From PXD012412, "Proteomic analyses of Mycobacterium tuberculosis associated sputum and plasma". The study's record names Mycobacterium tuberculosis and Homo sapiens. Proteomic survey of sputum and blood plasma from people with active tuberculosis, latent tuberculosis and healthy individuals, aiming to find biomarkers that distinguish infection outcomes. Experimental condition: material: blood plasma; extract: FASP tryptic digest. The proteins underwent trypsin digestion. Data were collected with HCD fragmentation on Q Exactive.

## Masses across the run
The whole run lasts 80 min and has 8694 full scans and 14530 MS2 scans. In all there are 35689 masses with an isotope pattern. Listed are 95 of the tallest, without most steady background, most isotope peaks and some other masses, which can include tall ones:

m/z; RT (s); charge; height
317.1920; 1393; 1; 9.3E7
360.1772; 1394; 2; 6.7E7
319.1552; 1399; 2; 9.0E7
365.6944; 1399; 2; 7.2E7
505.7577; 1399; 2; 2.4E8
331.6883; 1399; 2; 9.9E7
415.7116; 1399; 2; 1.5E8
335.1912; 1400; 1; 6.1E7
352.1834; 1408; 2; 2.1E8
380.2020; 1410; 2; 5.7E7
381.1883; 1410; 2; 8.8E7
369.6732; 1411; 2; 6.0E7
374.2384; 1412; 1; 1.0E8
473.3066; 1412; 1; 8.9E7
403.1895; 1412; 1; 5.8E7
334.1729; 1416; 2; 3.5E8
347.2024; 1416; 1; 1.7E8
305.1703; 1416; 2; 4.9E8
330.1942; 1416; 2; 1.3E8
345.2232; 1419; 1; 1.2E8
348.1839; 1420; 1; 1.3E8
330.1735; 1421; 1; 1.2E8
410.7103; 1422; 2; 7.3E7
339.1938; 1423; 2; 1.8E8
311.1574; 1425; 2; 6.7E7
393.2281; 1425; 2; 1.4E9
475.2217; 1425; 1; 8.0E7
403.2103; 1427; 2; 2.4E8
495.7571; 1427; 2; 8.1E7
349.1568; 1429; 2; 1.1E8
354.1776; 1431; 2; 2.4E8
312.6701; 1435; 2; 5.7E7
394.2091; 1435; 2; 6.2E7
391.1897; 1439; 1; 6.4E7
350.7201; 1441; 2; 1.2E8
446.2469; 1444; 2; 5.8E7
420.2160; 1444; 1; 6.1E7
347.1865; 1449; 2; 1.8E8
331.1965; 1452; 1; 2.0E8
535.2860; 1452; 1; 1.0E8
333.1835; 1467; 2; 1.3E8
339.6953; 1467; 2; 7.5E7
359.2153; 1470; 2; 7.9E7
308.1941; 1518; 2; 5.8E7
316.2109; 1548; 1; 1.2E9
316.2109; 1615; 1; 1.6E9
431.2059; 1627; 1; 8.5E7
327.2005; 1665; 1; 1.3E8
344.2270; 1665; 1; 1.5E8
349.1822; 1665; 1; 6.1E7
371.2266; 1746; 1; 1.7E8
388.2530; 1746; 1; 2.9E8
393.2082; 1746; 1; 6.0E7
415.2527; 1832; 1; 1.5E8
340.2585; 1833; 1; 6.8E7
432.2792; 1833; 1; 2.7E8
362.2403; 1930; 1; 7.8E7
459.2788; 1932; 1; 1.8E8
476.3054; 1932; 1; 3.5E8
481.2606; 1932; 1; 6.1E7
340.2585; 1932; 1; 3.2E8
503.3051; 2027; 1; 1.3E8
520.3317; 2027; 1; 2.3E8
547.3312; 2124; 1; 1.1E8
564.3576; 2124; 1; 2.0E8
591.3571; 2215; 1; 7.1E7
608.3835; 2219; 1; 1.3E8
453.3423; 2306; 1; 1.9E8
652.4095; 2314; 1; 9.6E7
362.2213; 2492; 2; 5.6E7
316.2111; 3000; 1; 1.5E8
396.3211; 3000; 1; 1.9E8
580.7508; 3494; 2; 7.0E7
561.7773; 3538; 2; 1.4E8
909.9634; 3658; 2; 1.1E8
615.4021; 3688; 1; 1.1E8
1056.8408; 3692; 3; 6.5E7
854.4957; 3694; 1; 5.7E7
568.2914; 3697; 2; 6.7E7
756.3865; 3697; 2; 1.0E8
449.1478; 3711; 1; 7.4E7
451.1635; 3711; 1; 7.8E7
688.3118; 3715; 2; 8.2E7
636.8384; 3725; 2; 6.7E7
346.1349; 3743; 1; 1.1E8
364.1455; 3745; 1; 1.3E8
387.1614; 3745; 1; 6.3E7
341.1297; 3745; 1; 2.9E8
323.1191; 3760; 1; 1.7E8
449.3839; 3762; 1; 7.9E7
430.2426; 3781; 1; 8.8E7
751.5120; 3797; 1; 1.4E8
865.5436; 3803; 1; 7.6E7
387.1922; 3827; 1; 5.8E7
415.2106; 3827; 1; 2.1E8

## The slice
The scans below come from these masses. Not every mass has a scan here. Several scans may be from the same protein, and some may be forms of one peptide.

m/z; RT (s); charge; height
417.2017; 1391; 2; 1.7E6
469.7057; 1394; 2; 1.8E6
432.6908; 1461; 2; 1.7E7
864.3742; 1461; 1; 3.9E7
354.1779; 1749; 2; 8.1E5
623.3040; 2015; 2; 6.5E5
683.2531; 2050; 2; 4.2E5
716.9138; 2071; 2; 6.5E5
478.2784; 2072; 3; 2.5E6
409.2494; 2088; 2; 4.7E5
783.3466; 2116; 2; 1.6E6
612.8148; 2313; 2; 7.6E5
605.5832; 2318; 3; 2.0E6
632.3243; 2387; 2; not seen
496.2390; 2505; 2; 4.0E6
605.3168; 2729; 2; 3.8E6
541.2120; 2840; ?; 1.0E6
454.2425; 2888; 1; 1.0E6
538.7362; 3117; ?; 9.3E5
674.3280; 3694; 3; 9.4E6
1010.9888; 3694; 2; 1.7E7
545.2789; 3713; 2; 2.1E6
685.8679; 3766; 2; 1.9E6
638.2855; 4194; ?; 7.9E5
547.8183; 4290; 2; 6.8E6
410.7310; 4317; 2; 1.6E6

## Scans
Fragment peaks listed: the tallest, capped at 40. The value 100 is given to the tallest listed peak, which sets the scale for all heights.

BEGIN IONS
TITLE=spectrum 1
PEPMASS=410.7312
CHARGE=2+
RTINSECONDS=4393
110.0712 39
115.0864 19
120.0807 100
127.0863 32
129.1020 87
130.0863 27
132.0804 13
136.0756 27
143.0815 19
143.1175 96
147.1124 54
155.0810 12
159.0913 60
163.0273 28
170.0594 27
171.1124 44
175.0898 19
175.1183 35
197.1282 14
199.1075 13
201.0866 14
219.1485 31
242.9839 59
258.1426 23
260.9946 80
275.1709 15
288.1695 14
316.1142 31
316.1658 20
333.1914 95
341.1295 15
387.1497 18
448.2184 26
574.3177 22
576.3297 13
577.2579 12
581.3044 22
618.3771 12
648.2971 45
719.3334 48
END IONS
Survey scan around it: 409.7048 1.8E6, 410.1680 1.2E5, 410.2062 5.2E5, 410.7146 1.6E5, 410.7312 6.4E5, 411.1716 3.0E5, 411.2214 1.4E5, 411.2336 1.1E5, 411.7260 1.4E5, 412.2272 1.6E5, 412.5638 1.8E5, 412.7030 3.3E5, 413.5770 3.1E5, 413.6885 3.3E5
Explained peaks: y_1 at 147.1124; y_6 at 576.3297; b_5++ at 258.1426; y_1-H2O at 129.1020; y_1-NH3 at 130.0863
Top candidate: KDASIGTK with an M+1 precursor
Probability correct: 0.55
Close rivals: VFALDQK (confidence 0.15)
More than one peptide fits the precursor and some of the fragments.

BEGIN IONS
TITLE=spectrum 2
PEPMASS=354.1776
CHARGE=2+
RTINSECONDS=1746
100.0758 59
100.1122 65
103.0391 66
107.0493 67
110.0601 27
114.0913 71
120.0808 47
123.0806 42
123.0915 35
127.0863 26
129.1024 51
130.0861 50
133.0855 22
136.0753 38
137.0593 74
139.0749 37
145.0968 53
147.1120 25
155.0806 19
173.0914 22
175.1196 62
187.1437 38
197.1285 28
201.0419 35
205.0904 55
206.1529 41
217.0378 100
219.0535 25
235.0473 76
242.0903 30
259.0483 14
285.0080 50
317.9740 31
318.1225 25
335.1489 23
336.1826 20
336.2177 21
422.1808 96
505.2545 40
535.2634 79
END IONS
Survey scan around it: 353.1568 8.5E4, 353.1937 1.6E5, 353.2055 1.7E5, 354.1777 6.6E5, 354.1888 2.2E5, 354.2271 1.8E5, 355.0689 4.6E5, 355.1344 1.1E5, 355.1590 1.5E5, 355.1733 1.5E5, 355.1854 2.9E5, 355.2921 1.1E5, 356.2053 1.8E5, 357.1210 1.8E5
Explained peaks: y_1 at 175.1196; y_5 at 535.2634; b_2 at 173.0914; b_2-H2O at 155.0806; a_2 at 145.0968
Top candidate: ATMGATR
Probability correct: 0.70
Close rivals: none

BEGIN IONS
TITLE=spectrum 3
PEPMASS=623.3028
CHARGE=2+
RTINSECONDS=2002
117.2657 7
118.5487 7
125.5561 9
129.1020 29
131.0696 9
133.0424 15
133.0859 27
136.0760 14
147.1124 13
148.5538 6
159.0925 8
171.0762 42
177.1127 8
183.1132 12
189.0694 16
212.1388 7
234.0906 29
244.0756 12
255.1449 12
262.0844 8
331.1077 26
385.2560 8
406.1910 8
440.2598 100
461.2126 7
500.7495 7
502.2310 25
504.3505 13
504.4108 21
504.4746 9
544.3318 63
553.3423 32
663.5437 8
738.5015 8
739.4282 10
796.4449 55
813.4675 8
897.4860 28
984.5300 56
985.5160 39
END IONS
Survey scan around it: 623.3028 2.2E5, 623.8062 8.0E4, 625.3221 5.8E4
Explained peaks: y_4 at 440.2598; y_5 at 553.3423; y_6 at 739.4282; y_7 at 796.4449; y_8 at 897.4860; y_9 at 984.5300; b_2 at 262.0844; y_2-NH3 at 255.1449; b_2-H2O at 244.0756; b_3-H2O at 331.1077; a_1 at 133.0424; a_2 at 234.0906; imm W at 159.0925
Top candidate: C[Carbamidomethyl]TSTGWIPAPR
Probability correct: 0.99
Close rivals: none

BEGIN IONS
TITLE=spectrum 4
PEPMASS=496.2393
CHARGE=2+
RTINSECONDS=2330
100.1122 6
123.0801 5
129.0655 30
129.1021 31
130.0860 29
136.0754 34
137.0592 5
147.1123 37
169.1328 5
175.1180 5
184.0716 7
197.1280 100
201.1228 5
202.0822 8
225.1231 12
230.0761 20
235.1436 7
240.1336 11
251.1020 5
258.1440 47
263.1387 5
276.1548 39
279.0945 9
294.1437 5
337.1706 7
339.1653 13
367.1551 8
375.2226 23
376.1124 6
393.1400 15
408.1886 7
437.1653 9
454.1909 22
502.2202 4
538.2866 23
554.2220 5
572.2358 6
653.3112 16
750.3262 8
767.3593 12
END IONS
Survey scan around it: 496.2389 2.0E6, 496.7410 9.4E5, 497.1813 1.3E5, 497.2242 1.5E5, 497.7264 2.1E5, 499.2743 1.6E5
Explained peaks: y_1 at 147.1123; y_2 at 276.1548; y_3 at 375.2226; y_4 at 538.2866; y_5 at 653.3112; y_6 at 767.3593; b_2 at 225.1231; b_3 at 339.1653; b_4 at 454.1909; y_1-H2O at 129.1021; y_1-NH3 at 130.0860; y_2-H2O at 258.1440; y_6-NH3 at 750.3262; b_4-NH3 at 437.1653; a_2 at 197.1280; int ND-CO at 202.0822; int ND at 230.0761; int YV-CO at 235.1436; int DY-CO at 251.1020; int YV at 263.1387; int DY at 279.0945; int NDY at 393.1400; imm Y at 136.0754
Top candidate: [Gln->pyro-Glu]-QINDYVEK
Probability correct: 0.99
Close rivals: none

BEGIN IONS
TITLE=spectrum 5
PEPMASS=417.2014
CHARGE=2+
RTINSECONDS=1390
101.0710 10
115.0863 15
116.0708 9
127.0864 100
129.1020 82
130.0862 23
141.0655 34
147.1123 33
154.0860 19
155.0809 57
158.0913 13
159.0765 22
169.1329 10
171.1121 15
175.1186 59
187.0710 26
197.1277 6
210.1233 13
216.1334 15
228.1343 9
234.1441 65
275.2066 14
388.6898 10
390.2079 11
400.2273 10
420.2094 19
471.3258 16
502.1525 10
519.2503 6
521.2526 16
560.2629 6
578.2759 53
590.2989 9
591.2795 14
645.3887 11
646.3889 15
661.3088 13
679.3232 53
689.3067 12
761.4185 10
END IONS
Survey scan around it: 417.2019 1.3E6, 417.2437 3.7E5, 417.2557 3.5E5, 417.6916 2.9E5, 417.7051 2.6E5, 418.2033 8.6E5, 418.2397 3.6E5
Explained peaks: y_1 at 147.1123; y_2 at 234.1441; y_4 at 420.2094; y_5 at 521.2526; y_6 at 578.2759; y_7 at 679.3232; y_8++ at 388.6898; b_2 at 155.0809; y_1-H2O at 129.1020; y_1-NH3 at 130.0862; y_2-H2O at 216.1334; y_6-H2O at 560.2629; y_7-H2O at 661.3088; a_2 at 127.0864; a_3 at 228.1343; int TG-H2O at 141.0655; int TG at 159.0765; int GE at 187.0710
Top candidate: GPTGTGESK
Probability correct: 0.99
Close rivals: none

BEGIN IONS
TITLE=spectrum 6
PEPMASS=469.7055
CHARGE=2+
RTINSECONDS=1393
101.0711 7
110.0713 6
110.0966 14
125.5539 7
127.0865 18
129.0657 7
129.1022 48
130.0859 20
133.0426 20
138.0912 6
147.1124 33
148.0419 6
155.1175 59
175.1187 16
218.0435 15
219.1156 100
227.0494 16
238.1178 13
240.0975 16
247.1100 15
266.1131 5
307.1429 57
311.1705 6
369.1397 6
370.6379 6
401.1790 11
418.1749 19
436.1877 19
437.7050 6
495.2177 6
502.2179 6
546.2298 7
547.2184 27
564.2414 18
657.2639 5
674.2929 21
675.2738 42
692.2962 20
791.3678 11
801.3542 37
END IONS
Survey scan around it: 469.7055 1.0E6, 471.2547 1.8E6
Explained peaks: y_1 at 147.1124; y_2 at 307.1429; y_3 at 436.1877; y_4 at 564.2414; y_5 at 692.2962; y_6 at 791.3678; b_2 at 247.1100; y_1-H2O at 129.1022; y_1-NH3 at 130.0859; y_3-H2O at 418.1749; y_4-H2O at 546.2298; y_4-NH3 at 547.2184; y_5-H2O at 674.2929; y_5-NH3 at 675.2738; b_3-CH4SO at 311.1705; a_2 at 219.1156; p-CH4SO++ at 437.7050; imm Q at 101.0711; imm C(cam) at 133.0426
Top candidate: M[Oxidation]VQQEC[Carbamidomethyl]K
Probability correct: 0.99
Close rivals: none

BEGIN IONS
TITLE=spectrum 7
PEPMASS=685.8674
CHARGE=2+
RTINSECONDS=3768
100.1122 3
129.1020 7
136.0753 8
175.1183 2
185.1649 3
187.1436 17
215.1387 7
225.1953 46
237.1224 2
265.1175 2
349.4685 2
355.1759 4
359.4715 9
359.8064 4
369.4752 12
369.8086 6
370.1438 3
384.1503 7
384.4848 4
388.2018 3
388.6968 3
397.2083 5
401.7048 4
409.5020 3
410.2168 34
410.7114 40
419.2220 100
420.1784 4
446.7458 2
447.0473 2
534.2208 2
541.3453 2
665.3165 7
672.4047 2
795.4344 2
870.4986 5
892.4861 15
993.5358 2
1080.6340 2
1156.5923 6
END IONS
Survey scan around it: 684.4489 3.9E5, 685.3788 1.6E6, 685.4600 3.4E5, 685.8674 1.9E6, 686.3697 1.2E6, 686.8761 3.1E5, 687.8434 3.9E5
Explained peaks: y_1 at 175.1183; y_7 at 795.4344; y_8 at 892.4861; y_8++ at 446.7458; y_9 at 993.5358; y_10 at 1156.5923; b_2 at 215.1387; a_2 at 187.1436; imm Y at 136.0753
Top candidate: TIYTPGSTVLYR
Probability correct: 0.90
Close rivals: none

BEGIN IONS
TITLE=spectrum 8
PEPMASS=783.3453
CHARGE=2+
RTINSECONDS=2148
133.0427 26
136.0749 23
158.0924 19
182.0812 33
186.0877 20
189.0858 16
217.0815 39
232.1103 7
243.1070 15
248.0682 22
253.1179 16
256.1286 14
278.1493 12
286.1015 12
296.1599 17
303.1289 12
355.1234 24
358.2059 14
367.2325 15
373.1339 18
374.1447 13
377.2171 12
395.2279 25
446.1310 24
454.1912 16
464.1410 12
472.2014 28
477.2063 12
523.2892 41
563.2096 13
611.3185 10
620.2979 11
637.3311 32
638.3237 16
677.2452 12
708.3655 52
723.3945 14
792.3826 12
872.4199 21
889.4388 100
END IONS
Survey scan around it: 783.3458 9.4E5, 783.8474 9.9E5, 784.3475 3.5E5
Explained peaks: y_1 at 182.0812; y_2 at 253.1179; y_7 at 792.3826; y_8 at 889.4388; b_2 at 217.0815; b_4 at 464.1410; b_5 at 563.2096; b_6 at 677.2452; y_4-H2O at 477.2063; y_8-NH3 at 872.4199; b_3-H2O at 286.1015; b_4-H2O at 446.1310; a_2 at 189.0858; int PPT-H2O at 278.1493; int PPT at 296.1599; int C[Carbamidomethyl]VN at 374.1447; int PPTV at 395.2279; int PPTVQ at 523.2892; int PPTVQN at 637.3311; imm C(cam) at 133.0427; imm Y at 136.0749
Top candidate: DTSC[Carbamidomethyl]VNPPTVQNAY
Probability correct: 0.99
Close rivals: none

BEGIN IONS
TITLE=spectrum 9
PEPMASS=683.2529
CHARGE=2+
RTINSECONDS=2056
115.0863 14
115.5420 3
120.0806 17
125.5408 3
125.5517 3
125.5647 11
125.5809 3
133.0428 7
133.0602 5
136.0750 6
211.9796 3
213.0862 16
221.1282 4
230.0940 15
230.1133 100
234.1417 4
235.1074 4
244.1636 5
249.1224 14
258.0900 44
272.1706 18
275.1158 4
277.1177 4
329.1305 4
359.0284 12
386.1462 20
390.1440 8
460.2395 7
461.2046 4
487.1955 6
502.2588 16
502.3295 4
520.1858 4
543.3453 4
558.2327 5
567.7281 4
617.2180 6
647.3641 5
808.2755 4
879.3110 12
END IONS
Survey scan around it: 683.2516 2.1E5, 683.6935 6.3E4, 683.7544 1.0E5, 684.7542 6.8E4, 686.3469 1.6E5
Explained peaks: y_1 at 133.0602; y_2 at 230.1133; y_3 at 390.1440; y_4 at 487.1955; y_5 at 558.2327; b_4 at 520.1858; b_6 at 808.2755; b_7 at 879.3110; y_2-NH3 at 213.0862; a_2 at 235.1074; int PC[Carbamidomethyl]-CO at 230.0940; int PC[Carbamidomethyl] at 258.0900; int PC[Carbamidomethyl]Q at 386.1462; int PC[Carbamidomethyl]QC[Carbamidomethyl]A at 617.2180; imm F at 120.0806; imm C(cam) at 133.0428
Top candidate: FDPC[Carbamidomethyl]QC[Carbamidomethyl]APC[Carbamidomethyl]PN
Probability correct: 0.99
Close rivals: none

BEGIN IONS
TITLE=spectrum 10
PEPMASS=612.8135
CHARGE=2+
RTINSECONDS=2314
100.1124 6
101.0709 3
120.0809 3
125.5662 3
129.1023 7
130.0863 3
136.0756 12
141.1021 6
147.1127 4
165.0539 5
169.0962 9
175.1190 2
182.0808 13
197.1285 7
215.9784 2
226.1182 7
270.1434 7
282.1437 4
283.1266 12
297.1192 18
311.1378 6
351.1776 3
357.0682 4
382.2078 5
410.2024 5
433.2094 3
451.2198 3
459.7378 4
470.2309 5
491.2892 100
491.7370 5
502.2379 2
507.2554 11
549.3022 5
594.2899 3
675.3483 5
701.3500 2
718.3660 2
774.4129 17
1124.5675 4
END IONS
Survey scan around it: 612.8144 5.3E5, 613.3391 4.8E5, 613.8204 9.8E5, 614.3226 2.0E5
Explained peaks: y_1 at 182.0808; y_2 at 283.1266; y_4 at 451.2198; b_2 at 197.1285; b_6 at 549.3022; b_8 at 774.4129; y_4-H2O at 433.2094; int PAT at 270.1434; int PPS at 282.1437; int PSPQ at 410.2024; int PPSPQ at 507.2554; imm Q at 101.0709; imm Y at 136.0756
Top candidate: VPAPPSPQPATY
Probability correct: 0.90
Close rivals: none

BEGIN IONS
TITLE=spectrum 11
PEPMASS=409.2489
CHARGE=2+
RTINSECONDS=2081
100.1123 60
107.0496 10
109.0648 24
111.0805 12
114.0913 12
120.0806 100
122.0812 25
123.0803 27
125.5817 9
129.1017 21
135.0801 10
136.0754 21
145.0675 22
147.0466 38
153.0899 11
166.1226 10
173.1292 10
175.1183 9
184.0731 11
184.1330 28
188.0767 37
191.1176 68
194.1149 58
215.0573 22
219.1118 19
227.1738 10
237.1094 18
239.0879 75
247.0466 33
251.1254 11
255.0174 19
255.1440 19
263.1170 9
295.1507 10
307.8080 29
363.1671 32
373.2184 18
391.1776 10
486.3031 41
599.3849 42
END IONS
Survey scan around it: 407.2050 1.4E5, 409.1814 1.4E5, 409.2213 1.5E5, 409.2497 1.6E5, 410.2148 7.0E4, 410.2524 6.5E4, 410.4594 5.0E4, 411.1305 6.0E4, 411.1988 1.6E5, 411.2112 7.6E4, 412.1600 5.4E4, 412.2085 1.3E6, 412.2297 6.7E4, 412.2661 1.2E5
Explained peaks: y_1 at 175.1183; y_3 at 373.2184; y_4 at 486.3031; y_5 at 599.3849; b_2 at 219.1118; y_2-NH3 at 255.1440; a_2 at 191.1176; imm F at 120.0806
Top candidate: AFLLTPR
Probability correct: 0.98
Close rivals: none

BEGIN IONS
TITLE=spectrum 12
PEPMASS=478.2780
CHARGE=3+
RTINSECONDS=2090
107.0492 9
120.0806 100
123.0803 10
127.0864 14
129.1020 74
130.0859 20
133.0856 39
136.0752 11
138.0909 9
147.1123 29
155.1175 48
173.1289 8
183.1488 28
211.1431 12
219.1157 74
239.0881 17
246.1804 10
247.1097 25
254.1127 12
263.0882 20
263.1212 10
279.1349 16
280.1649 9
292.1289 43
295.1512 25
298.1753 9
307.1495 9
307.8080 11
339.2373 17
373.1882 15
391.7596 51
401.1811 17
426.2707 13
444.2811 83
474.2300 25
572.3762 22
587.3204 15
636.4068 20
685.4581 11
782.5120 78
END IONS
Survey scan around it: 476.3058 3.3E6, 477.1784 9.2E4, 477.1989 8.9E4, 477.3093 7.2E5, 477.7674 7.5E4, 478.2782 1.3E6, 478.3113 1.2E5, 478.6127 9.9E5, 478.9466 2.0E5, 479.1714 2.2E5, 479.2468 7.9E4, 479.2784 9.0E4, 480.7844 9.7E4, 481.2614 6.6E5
Explained peaks: y_1 at 147.1123; y_2 at 246.1804; y_4 at 444.2811; y_5 at 572.3762; y_6 at 685.4581; y_7 at 782.5120; y_7++ at 391.7596; b_2 at 247.1097; y_1-H2O at 129.1020; y_1-NH3 at 130.0859; y_4-H2O at 426.2707; b_5-CH4SO at 474.2300; b_6-CH4SO at 587.3204; a_2 at 219.1157; int IP-CO at 183.1488; int IP at 211.1431; int PTV-H2O at 280.1649; int SGF at 292.1289; int PTV at 298.1753; int PLK at 339.2373; int PLKPTV at 636.4068; imm F at 120.0806
Top candidate: M[Oxidation]VSGFIPLKPTVK
Probability correct: 0.99
Close rivals: none

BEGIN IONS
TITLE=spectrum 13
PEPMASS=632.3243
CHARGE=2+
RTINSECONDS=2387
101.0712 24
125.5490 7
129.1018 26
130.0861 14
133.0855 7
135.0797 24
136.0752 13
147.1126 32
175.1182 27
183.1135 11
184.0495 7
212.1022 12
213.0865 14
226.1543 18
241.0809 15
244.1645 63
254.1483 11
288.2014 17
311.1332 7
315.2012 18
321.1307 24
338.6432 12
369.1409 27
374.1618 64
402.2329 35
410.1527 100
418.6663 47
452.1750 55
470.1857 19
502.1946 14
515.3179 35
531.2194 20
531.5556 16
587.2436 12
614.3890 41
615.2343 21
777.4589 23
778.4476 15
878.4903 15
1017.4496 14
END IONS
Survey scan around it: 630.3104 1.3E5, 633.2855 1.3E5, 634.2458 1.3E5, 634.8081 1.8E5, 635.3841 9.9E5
Explained peaks: y_1 at 147.1126; y_2 at 244.1645; y_3 at 315.2012; y_4 at 402.2329; y_5 at 515.3179; y_6 at 614.3890; y_8 at 878.4903; y_1-H2O at 129.1018; y_1-NH3 at 130.0861; y_2-H2O at 226.1543; b_2-NH3 at 241.0809; b_3-NH3 at 369.1409; b_4-NH3 at 470.1857; a_1 at 101.0712; imm Y at 136.0752
Top candidate: QEQTYVISAPK
Probability correct: 0.90
Close rivals: none

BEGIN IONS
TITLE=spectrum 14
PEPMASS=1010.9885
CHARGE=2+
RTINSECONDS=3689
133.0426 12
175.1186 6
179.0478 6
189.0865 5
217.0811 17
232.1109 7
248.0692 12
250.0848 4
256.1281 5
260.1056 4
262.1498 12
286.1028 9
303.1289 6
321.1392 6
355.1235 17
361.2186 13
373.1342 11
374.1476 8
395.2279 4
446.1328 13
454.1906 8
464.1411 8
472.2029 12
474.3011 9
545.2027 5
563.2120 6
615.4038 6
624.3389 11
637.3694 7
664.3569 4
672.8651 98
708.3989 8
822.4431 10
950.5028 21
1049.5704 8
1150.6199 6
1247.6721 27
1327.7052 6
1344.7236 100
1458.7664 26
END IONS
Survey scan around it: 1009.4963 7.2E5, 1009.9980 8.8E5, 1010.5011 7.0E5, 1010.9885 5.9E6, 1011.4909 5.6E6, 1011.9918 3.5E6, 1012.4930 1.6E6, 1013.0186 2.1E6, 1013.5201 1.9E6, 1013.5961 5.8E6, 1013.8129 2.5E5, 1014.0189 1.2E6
Against scan 8, the neutral mass is about 455.29 Da heavier. The peaks in common include that scan's b_2, b_4 and b_5. Shifted by that mass: that scan's y_1 to 637.3694 (y_5 here), y_2 to 708.3989 (y_6 here), y_7 to 1247.6721 (y_11 here), y_8 to 1344.7236 (y_12 here).
Explained peaks: y_1 at 175.1186; y_2 at 262.1498; y_3 at 361.2186; y_4 at 474.3011; y_5 at 637.3694; y_6 at 708.3989; y_7 at 822.4431; y_8 at 950.5028; y_9 at 1049.5704; y_10 at 1150.6199; y_11 at 1247.6721; y_11++ at 624.3389; y_12 at 1344.7236; y_12++ at 672.8651; y_13 at 1458.7664; b_2 at 217.0811; b_4 at 464.1411; b_5 at 563.2120; y_12-NH3 at 1327.7052; y_12-NH3++ at 664.3569; b_3-H2O at 286.1028; b_4-H2O at 446.1328; b_5-H2O at 545.2027; a_2 at 189.0865; int C[Carbamidomethyl]V-CO at 232.1109; int SC[Carbamidomethyl] at 248.0692; int C[Carbamidomethyl]V at 260.1056; int C[Carbamidomethyl]VN at 374.1476; int PPTV at 395.2279; imm C(cam) at 133.0426
Top candidate: DTSC[Carbamidomethyl]VNPPTVQNAYIVSR
Probability correct: 0.99
Close rivals: none

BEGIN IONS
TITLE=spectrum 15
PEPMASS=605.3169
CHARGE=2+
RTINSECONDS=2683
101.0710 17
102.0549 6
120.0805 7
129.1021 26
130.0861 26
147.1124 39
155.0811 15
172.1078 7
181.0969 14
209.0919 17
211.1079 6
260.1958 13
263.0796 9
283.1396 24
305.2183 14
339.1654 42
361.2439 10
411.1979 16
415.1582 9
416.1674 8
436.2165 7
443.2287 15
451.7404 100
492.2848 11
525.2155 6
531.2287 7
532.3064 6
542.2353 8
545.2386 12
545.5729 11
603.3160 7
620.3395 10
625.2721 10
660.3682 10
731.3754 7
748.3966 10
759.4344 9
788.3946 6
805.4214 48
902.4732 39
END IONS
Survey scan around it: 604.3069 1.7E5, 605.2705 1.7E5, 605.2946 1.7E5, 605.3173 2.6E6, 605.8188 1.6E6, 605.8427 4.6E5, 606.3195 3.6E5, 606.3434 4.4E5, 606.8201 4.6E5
Explained peaks: y_1 at 147.1124; y_2 at 260.1958; y_3 at 361.2439; y_4 at 492.2848; y_5 at 620.3395; y_6 at 748.3966; y_7 at 805.4214; y_8 at 902.4732; y_8++ at 451.7404; b_2 at 209.0919; y_1-H2O at 129.1021; y_1-NH3 at 130.0861; y_5-NH3 at 603.3160; y_6-NH3 at 731.3754; y_7-NH3 at 788.3946; y_8-NH3++ at 443.2287; a_2 at 181.0969; int PG at 155.0811; int PGQ at 283.1396; int PGQQ at 411.1979; int PGQQM at 542.2353; imm Q at 101.0710
Top candidate: [Gln->pyro-Glu]-QPVPGQQMTLK
Probability correct: 0.99
Close rivals: none

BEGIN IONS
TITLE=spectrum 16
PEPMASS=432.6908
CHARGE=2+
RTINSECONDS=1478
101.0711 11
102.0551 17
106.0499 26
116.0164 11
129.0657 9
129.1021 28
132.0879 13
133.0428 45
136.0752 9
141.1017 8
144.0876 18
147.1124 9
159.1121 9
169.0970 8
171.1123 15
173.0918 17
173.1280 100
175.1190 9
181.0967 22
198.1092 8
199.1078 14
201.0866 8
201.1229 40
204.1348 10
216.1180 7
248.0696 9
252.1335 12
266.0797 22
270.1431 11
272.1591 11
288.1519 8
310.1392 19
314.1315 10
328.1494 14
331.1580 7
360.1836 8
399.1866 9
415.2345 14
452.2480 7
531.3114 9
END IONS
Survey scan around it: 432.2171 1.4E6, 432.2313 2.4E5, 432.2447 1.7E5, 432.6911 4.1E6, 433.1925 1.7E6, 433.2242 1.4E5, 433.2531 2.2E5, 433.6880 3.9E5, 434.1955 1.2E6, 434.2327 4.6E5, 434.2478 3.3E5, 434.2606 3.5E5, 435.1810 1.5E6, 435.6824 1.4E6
Explained peaks: y_1 at 106.0499; y_2 at 266.0797; b_2 at 201.1229; b_3 at 272.1591; y_2-H2O at 248.0696; b_5-H2O at 452.2480; a_2 at 173.1280; int APT-H2O at 252.1335; int APT at 270.1431; int PTE-H2O at 310.1392; int PTE at 328.1494; int APTE at 399.1866; imm E at 102.0551; imm C(cam) at 133.0428
Top candidate: TVAPTEC[Carbamidomethyl]S
Probability correct: 0.98
Close rivals: none

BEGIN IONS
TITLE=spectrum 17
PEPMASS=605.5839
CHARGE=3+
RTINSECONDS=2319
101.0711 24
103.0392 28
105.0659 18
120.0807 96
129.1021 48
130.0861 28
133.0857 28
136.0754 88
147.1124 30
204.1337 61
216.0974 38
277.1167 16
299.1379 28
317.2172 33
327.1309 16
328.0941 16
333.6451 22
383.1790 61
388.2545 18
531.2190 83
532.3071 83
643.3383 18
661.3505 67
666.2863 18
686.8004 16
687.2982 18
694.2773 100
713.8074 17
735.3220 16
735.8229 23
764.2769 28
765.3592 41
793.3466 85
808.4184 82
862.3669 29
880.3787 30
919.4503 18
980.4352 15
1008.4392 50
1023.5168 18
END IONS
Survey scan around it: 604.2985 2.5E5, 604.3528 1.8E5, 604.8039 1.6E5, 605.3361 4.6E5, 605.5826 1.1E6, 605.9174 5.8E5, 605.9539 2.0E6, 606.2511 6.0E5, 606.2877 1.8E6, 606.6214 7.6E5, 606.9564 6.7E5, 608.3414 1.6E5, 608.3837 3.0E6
Explained peaks: y_6++ at 327.1309; b_6 at 862.3669
Top candidate: KWNC[Carbamidomethyl]WSNWSSC[Carbamidomethyl]SGR
Probability correct: 0.55
Close rivals: MEEASDTC[Carbamidomethyl]EADC[Carbamidomethyl]LRK (confidence 0.05)
More than one peptide fits the precursor and some of the fragments.

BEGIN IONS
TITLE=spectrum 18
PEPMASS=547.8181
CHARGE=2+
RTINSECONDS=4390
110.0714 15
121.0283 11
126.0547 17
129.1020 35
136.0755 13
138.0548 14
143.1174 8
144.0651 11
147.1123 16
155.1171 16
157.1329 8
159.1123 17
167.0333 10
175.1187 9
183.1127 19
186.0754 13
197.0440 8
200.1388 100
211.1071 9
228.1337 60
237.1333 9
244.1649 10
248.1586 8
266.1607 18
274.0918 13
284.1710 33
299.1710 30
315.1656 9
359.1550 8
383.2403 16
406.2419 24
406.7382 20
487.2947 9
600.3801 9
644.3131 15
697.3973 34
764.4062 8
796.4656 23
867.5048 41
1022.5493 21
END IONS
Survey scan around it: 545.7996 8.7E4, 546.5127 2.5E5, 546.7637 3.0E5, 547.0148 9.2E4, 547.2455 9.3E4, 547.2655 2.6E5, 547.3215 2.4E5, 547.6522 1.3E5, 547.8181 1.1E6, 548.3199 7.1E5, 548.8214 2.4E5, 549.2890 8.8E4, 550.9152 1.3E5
Explained peaks: y_1 at 147.1123; y_2 at 284.1710; y_3 at 383.2403; y_6 at 697.3973; y_7 at 796.4656; y_8 at 867.5048; b_2 at 228.1337; b_3 at 299.1710; y_1-H2O at 129.1020; y_2-H2O at 266.1607; b_2-NH3 at 211.1071; a_2 at 200.1388; int VH at 237.1333; int VSQ at 315.1656; imm H at 110.0714
Top candidate: NLAVSQVVHK
Probability correct: 0.99
Close rivals: none

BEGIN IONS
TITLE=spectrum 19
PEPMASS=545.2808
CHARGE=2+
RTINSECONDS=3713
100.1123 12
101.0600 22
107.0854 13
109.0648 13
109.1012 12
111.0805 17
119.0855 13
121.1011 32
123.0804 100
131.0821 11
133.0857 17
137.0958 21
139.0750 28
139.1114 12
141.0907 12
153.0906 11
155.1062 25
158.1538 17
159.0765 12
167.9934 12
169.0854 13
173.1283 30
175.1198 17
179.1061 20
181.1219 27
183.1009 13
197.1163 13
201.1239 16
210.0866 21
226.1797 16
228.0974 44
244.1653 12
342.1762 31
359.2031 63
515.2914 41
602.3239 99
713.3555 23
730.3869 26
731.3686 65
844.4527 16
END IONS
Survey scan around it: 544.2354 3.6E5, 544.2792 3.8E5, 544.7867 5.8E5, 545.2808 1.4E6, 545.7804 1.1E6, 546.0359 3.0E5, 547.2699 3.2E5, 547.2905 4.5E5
Explained peaks: y_1 at 175.1198; y_3 at 359.2031; y_5 at 515.2914; y_6 at 602.3239; y_8 at 844.4527; b_2 at 159.0765; b_8 at 731.3686; y_3-NH3 at 342.1762; b_3-H2O at 228.0974; b_8-H2O at 713.3555; a_2 at 131.0821; int SL-CO at 173.1283; int SL at 201.1239
Top candidate: ASSLESGVPSR
Probability correct: 0.99
Close rivals: none

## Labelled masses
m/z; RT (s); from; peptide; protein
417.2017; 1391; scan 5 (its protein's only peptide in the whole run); GPTGTGESK; TTR (rests on one peptide)
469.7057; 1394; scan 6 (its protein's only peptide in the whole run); M[Oxidation]VQQEC[Carbamidomethyl]K; AFM (rests on one peptide)
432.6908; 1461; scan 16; TVAPTEC[Carbamidomethyl]S; Immunoglobulin lambda-1 light chain (P0DOX8) (or a close relative)
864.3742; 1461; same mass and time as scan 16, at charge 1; TVAPTEC[Carbamidomethyl]S; Immunoglobulin lambda-1 light chain (P0DOX8) (or a close relative)
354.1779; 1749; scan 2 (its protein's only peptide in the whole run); ATMGATR (uncertain); RP1L1, if the peptide is right (rests on one peptide)
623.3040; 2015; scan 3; C[Carbamidomethyl]TSTGWIPAPR; CFH
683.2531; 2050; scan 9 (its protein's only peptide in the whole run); FDPC[Carbamidomethyl]QC[Carbamidomethyl]APC[Carbamidomethyl]PN; C6 (rests on one peptide)
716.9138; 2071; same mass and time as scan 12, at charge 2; M[Oxidation]VSGFIPLKPTVK; A2M (or a close relative)
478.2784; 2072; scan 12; M[Oxidation]VSGFIPLKPTVK; A2M (or a close relative)
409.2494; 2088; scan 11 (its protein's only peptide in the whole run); AFLLTPR; APOM (rests on one peptide)
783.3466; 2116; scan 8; DTSC[Carbamidomethyl]VNPPTVQNAY; CFH
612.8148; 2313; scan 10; VPAPPSPQPATY; Immunoglobulin delta heavy chain (P0DOX3) (or a close relative)
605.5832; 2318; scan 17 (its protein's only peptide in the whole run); KWNC[Carbamidomethyl]WSNWSSC[Carbamidomethyl]SGR (uncertain); C8B, if the peptide is right (rests on one peptide)
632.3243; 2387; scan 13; QEQTYVISAPK; C5
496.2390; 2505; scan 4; [Gln->pyro-Glu]-QINDYVEK; SERPINA1
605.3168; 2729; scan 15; [Gln->pyro-Glu]-QPVPGQQMTLK; C3
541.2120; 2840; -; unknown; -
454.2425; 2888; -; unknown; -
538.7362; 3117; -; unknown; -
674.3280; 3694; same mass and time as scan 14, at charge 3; DTSC[Carbamidomethyl]VNPPTVQNAYIVSR; CFH
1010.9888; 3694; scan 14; DTSC[Carbamidomethyl]VNPPTVQNAYIVSR; CFH
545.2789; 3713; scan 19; ASSLESGVPSR; Immunoglobulin kappa light chain (P0DOX7) (or a close relative)
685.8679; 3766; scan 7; TIYTPGSTVLYR; C3
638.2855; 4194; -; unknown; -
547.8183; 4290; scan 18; NLAVSQVVHK; SERPINA3
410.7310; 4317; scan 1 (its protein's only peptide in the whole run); KDASIGTK with an M+1 precursor (uncertain); ITIH3, if the peptide is right (rests on one peptide)

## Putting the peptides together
- Scans 3, 8 and 14: 3 peptides of Complement factor H (CFH, P08603). These scans cover residues 309-319 and 1045-1062 of its 1231 residues.
- Scans 7 and 15: 2 peptides of Complement C3 (C3, P01024). These scans cover residues 137-148 and 574-584 of its 1663 residues.